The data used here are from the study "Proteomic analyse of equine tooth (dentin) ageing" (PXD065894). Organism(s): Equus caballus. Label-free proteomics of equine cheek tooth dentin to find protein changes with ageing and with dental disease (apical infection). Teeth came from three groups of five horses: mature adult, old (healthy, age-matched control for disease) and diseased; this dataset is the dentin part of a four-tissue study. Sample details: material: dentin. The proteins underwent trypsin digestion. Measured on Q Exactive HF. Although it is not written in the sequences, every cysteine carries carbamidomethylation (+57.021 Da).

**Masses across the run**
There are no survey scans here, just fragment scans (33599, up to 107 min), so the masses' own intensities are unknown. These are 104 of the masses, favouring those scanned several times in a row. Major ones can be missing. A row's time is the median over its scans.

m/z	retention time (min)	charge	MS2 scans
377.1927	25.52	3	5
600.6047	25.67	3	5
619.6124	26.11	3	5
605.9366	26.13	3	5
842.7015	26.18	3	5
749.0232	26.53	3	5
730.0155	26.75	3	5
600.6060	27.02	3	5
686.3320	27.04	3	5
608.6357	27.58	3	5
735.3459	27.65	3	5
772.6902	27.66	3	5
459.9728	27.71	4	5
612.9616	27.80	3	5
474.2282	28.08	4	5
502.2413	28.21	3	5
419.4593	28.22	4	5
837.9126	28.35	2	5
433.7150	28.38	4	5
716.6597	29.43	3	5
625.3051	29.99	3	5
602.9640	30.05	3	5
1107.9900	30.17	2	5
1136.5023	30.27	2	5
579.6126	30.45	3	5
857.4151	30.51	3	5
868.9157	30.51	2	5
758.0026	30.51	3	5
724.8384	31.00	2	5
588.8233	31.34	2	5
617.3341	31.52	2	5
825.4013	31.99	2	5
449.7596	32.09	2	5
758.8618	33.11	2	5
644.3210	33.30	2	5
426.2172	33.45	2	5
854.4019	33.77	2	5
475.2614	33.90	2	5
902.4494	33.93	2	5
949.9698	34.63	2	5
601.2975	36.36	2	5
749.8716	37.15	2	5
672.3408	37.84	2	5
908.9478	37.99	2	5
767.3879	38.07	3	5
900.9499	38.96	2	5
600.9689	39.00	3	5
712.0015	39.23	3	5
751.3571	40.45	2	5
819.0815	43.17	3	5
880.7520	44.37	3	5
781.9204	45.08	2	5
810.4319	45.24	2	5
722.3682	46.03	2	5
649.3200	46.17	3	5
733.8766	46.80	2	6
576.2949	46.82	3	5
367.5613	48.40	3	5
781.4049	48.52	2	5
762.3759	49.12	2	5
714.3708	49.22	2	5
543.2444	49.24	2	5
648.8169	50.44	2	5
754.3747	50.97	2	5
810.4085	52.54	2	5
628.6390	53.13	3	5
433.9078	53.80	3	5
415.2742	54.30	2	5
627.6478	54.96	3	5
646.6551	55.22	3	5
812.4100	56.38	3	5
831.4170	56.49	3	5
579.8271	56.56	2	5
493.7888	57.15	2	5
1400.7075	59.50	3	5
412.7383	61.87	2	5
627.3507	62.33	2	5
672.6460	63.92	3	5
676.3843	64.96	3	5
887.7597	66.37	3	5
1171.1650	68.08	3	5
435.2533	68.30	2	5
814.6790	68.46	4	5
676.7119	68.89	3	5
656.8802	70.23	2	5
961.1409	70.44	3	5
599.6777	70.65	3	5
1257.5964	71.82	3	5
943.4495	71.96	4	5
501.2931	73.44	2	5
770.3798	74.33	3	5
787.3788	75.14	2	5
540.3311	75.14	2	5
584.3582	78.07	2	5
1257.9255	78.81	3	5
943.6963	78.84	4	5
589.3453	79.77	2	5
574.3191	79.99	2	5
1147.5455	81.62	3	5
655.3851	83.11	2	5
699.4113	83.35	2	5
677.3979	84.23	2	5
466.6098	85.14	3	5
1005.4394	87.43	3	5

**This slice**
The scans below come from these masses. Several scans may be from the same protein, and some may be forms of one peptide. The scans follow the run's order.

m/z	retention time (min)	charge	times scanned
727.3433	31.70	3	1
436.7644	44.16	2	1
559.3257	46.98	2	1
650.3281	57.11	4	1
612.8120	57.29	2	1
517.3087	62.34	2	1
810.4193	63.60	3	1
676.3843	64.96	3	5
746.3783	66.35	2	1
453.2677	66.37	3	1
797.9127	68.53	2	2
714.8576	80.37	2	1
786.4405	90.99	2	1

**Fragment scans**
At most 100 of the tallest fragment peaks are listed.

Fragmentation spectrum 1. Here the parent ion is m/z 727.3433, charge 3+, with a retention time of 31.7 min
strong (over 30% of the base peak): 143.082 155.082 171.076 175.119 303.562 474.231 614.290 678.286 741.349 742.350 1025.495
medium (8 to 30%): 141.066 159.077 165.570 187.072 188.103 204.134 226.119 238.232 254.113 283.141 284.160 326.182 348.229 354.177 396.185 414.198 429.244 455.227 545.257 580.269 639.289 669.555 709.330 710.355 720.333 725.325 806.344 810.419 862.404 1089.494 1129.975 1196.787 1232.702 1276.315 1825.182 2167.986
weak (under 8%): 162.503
Assigned peaks: 474.231: y4; 1025.495: y10-CH4SO; 678.286: y6; 155.082: b2; 614.290: y6-CH4SO; 742.350: y7-CH4SO; 175.119: y1; 354.177: b5; 226.119: b3; 862.404: b11; 326.182: a5; 806.344: y7; 284.160: int P[Oxidation]GL; 545.257: y10++; 283.141: b4; 1089.494: y10
Best match: GPAGAP[Oxidation]GPP[Oxidation]GAAGTP[Oxidation]GLQGM[Oxidation]P[Oxidation]GER [35%]
Source protein: Collagen type III alpha 1 chain (COL3A1, A0A9L0T3T3), if the peptide is right

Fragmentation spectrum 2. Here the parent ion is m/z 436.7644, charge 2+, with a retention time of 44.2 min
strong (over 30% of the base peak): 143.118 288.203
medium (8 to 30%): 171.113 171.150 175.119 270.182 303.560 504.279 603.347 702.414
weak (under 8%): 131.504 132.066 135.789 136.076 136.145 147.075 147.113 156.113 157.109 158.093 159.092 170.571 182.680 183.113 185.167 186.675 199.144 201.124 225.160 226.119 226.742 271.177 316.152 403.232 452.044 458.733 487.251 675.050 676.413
Assigned peaks: 288.203: y2; 143.118: a2; 603.347: y5; 171.113: b2; 175.119: y1; 504.279: y4; 702.414: y6; 171.150: int VV-CO; 270.182: b3; 271.177: y2-NH3; 158.093: y1-NH3; 201.124: int VT; 487.251: y4-NH3; 199.144: int VV; 157.109: y1-H2O; 316.152: int VTD; 183.113: int VT-H2O; 403.232: y3
Best match: GLVVTDLR [99%]
Source protein: Chitinase domain-containing protein 1 (CHID1, A0A9L0RFS0)

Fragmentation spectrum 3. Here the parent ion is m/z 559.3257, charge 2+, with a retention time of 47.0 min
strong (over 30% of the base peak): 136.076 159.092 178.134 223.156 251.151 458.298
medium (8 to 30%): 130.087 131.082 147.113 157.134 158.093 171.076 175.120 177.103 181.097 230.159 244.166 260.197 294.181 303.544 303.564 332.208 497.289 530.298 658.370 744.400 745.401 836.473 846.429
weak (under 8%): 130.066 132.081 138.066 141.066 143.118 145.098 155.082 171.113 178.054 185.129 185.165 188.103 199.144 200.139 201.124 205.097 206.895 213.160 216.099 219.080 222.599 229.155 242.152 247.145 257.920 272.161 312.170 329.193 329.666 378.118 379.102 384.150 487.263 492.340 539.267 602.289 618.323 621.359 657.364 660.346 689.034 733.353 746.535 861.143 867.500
Assigned peaks: 223.156: a2; 136.076: Imm-Y; 458.298: y4; 251.151: b2; 147.113: y1; 260.197: y2; 332.208: b3-H2O; 130.087: y1-NH3; 497.289: b4; 660.346: b5; 621.359: y5; 867.500: y7
Best match: HIVFYPTLK [95%]
Source protein: Chitinase domain-containing protein 1 (CHID1, A0A9L0RFS0)

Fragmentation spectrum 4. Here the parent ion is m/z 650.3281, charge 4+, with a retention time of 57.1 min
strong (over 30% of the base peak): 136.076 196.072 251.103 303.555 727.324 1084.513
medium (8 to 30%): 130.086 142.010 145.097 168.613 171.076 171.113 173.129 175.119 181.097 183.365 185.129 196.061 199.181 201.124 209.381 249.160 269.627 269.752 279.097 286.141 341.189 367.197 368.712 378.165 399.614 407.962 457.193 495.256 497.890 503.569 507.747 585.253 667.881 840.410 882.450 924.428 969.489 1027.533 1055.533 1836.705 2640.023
Assigned peaks: nothing assigned
Best match: no confident match

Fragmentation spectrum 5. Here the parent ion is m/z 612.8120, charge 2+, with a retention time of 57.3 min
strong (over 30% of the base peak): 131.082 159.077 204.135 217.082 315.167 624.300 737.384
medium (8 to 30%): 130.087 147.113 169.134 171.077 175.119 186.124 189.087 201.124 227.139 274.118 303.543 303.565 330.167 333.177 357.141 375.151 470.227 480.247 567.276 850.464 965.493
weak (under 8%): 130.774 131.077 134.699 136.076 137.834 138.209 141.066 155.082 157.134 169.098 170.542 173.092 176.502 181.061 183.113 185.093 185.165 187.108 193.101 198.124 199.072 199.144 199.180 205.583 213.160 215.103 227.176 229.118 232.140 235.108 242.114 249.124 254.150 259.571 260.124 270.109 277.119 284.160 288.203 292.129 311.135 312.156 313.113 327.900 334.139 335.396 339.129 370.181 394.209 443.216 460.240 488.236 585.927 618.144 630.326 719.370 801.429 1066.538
Assigned peaks: 624.300: y6; 131.082: a2; 159.077: b2; 204.135: y2; 737.384: y7; 217.082: int TD; 315.167: y3-H2O; 333.177: y3; 357.141: b4-H2O; 480.247: y4; 201.124: int DL-CO; 274.118: int GSF-H2O; 147.113: y1; 567.276: y5; 965.493: y9; 130.087: y1-NH3; 375.151: b4; 850.464: y8; 330.167: int TDL; 470.227: b5-H2O; 189.087: int TD-CO; 186.124: y2-H2O; 277.119: int FE; 242.114: b3-H2O; 229.118: int DL; 488.236: b5; 460.240: a5; 312.156: int TDL-H2O; 334.139: int FEG; 199.072: int TD-H2O; 173.092: int AT; 227.176: int LL; 199.180: int LL-CO; 187.108: y2-NH3; 1066.538: y10; 235.108: int SF; 260.124: b3; 249.124: int FE-CO; 292.129: int GSF; 141.066: b2-H2O; 719.370: y7-H2O; 155.082: int AT-H2O
Best match: SATDLLGSFEGK [99%]
Source protein: Coiled-coil domain-containing protein 80 (CCDC80, A0A9L0R697)

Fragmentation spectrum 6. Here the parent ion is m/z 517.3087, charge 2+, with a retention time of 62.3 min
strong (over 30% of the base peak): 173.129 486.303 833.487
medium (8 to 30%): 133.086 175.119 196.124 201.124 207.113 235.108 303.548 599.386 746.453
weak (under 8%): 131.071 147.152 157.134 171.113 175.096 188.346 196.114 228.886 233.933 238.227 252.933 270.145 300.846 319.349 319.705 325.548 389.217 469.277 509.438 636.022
Assigned peaks: 173.129: a2; 486.303: y4; 833.487: y7; 201.124: b2; 175.119: y1; 207.113: int SF-CO; 746.453: y6; 235.108: int SF; 599.386: y5; 270.145: b3-H2O; 469.277: y4-NH3
Best match: SLSFLPTLR [99%]
Source protein: Biglycan (BGN, O46403)

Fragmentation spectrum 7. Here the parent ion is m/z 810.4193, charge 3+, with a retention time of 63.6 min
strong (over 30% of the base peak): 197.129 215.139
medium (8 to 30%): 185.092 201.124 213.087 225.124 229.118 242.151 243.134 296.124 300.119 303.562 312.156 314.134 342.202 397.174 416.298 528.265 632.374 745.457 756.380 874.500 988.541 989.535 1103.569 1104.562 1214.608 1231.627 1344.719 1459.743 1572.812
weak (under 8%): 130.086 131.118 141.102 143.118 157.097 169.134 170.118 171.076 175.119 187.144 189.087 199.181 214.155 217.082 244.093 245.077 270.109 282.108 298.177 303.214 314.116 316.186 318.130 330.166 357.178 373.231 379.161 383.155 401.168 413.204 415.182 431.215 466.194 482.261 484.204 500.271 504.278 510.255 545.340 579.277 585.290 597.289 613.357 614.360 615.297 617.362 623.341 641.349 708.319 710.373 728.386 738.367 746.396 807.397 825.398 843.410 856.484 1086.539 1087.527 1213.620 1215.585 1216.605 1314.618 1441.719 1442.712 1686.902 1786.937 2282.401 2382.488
Assigned peaks: 215.139: a2; 632.374: y5; 213.087: int PD; 1103.569: y9; 745.457: y6; 314.134: int PDT; 989.535: y8; 416.298: y3; 300.119: int SPD; 243.134: b2; 874.500: y7; 312.156: b3-H2O; 1459.743: y12; 185.092: int SP; 225.124: b2-H2O; 1231.627: y10; 1344.719: y11; 296.124: int PDT-H2O; 201.124: int IS; 1572.812: y13; 242.151: int LQ; 1214.608: y10-NH3; 528.265: int PDTTL; 342.202: int LLD; 229.118: int LD; 157.097: int SP-CO; 641.349: int PDTTLL; 415.182: int PDTT; 298.177: int ISP; 282.108: int SPD-H2O; 413.204: int ISPD; 545.340: y4; 1086.539: y9-NH3; 357.178: int DLQ; 303.214: y2; 1442.712: y12-NH3; 401.168: int SPDT; 614.360: y5-H2O; 330.166: b3; 217.082: int DT; 431.215: int DTTL; 214.155: int LQ-CO; 245.077: int N[Deamidated]E; 189.087: int DT-CO; 856.484: y7-H2O; 1213.620: y10-H2O; 130.086: y1-NH3; 1441.719: y12-H2O; 373.231: y6++; 318.130: int DTT; 316.186: int TTL
Best match: EISPDTTLLDLQNN[Deamidated]EISELRK [55%] or EISPDTTLLDLQN[Deamidated]NEISELRK [45%]
These differ only in where the modification sits.
Source protein: Biglycan (BGN, O46403)

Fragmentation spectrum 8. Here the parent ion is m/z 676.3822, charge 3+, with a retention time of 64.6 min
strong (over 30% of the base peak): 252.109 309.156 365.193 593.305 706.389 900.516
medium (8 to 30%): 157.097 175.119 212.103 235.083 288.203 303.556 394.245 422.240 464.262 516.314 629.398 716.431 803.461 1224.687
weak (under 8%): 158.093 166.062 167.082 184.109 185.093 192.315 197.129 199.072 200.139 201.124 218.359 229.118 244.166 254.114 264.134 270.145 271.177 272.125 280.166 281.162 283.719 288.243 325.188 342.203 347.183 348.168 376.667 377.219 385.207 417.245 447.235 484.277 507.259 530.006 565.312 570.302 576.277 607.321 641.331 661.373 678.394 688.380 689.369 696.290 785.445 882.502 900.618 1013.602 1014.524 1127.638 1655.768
Assigned peaks: 900.516: y8; 706.389: b6; 593.305: b5; 252.109: b2; 365.193: b3; 309.156: int PPN; 803.461: y7; 288.203: y2; 212.103: int PN; 716.431: y6; 175.119: y1; 464.262: b4; 422.240: int IPPN; 235.083: b2-NH3; 629.398: y5; 516.314: y4; 157.097: int PS-CO; 882.502: y8-H2O; 185.093: int PS; 678.394: a6; 348.168: b3-NH3; 254.114: int PSS-H2O; 417.245: y3; 661.373: y12++; 576.277: b5-NH3; 167.082: int PS-H2O; 272.125: int PSS; 325.188: int PNL; 342.203: int LVE; 271.177: y2-NH3; 688.380: b6-H2O; 385.207: int LPSS; 1013.602: y9; 347.183: b3-H2O; 201.124: int SL; 689.369: b6-NH3; 565.312: a5; 447.235: b4-NH3; 484.277: int PSSLV; 229.118: int VE; 158.093: y1-NH3; 184.109: int PN-CO
Best match: NHLVEIPPNLPSSLVELR [99%]
Source protein: Biglycan (BGN, O46403)

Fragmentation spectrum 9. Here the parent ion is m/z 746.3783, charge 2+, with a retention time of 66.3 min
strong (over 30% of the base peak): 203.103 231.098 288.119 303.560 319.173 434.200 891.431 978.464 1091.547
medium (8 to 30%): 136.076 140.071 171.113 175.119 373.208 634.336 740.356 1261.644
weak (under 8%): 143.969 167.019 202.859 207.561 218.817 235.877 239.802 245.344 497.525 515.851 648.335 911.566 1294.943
Assigned peaks: 319.173: y3; 288.119: b3; 434.200: y4; 231.098: b2; 978.464: y9; 891.431: y8; 1091.547: y10; 203.103: a2; 175.119: y1; 1261.644: y12; 171.113: int GL; 648.335: y6
Best match: TEGLLSGWTLN[Deamidated]GSR [99%]
Source protein: Vitamin K-dependent protein Z (PROZ, F6SR87)

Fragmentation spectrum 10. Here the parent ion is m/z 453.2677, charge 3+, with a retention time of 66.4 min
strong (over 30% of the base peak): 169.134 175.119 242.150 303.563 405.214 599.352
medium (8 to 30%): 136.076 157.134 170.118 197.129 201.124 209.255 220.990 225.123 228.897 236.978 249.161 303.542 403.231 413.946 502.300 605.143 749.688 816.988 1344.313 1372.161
Assigned peaks: 242.150: b2; 599.352: y5; 175.119: y1; 169.134: int PV-CO; 405.214: b3; 403.231: y3; 225.123: b2-NH3; 136.076: Imm-Y; 197.129: int PV; 502.300: y4
Best match: LQYLQLPVLDR [99%]
Source protein: Complement factor D (A0A3Q2LBP6)

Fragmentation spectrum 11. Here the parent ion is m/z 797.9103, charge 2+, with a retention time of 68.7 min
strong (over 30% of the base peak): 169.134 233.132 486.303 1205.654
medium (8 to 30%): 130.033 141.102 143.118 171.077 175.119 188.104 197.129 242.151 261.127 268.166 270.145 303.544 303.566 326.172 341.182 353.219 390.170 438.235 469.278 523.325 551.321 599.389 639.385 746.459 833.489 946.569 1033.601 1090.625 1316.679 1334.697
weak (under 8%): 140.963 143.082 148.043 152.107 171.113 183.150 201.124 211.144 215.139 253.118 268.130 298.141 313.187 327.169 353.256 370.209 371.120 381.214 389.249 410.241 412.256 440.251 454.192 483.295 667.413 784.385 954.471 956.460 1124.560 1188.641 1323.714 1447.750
Relative to scan 6, this peptide measures about 561.20 Da heavier. The peaks in common include that scan's y1, y4, y5, y6 and y7.
Assigned peaks: 233.132: a2; 486.303: y4; 1205.654: y11; 1090.625: y10; 1334.697: y12; 261.127: b2; 833.489: y7; 326.172: b3-CH4SO; 746.459: y6; 175.119: y1; 197.129: b2-CH4SO; 390.170: b3; 469.278: y4-NH3; 946.569: y8; 1033.601: y9; 599.389: y5; 1316.679: y12-H2O; 183.150: int LP-CO; 211.144: int LP; 201.124: int SL; 215.139: int TL; 389.249: y3
Best match: M[Oxidation]IEN[Deamidated]GSLSFLPTLR [99%]
Source protein: Biglycan (BGN, O46403)

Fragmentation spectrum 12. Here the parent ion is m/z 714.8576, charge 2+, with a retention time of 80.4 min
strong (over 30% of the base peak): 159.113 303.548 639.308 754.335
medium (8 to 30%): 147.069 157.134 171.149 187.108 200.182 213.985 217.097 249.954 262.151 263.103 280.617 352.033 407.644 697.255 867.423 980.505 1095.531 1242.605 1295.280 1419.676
Assigned peaks: 159.113: a2; 639.308: y5; 754.335: y6; 1095.531: y9; 187.108: b2; 867.423: y7; 262.151: y2; 1242.605: y10; 263.103: int FD; 980.505: y8
Best match: SVFDLIDTFQ[Deamidated]SR [95%]
Source protein: Coiled-coil domain-containing protein 80 (CCDC80, A0A9L0R697)

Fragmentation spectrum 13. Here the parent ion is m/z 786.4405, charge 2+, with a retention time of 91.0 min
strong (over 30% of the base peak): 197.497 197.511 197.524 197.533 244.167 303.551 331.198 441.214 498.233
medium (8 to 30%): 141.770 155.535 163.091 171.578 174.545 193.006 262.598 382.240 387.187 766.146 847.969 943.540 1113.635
Assigned peaks: 441.214: b4-H2O; 498.233: b5-H2O; 331.198: y3; 244.167: y2; 387.187: int DSLA; 943.540: y9; 1113.635: y11
Best match: [Gln->pyro-Glu]-QFVTGIIDSLAISPK [90%]
Source protein: Matrilin-2 (MATN2, A0A5F5PRJ3)

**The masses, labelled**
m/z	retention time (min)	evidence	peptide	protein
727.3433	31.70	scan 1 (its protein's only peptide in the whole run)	GPAGAP[Oxidation]GPP[Oxidation]GAAGTP[Oxidation]GLQGM[Oxidation]P[Oxidation]GER (only a guess)	COL3A1, if the peptide is right (rests on one peptide)
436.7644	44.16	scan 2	GLVVTDLR	CHID1
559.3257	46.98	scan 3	HIVFYPTLK	CHID1
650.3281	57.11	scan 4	unknown	-
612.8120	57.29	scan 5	SATDLLGSFEGK	CCDC80
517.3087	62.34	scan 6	SLSFLPTLR	BGN
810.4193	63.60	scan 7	EISPDTTLLDLQNN[Deamidated]EISELRK (site uncertain)	BGN
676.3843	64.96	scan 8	NHLVEIPPNLPSSLVELR	BGN
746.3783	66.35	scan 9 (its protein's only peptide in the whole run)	TEGLLSGWTLN[Deamidated]GSR	PROZ (rests on one peptide)
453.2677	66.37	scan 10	LQYLQLPVLDR	Complement factor D (A0A3Q2LBP6)
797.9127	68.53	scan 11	M[Oxidation]IEN[Deamidated]GSLSFLPTLR	BGN
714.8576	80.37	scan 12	SVFDLIDTFQ[Deamidated]SR	CCDC80
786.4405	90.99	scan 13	[Gln->pyro-Glu]-QFVTGIIDSLAISPK	MATN2

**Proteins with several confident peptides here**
- Scans 2 and 3: 2 peptides of Chitinase domain-containing protein 1 (CHID1, A0A9L0RFS0). These scans cover residues 121-128 and 425-433 of its 465 residues.
- Scans 5 and 12: 2 peptides of Coiled-coil domain-containing protein 80 (CCDC80, A0A9L0R697). These scans cover residues 659-670 and 783-794 of its 998 residues.
- Scans 6, 7, 8 and 11: 4 peptides of Biglycan (BGN, O46403). These scans cover residues 91-111, 152-169 and 271-284 of its 372 residues.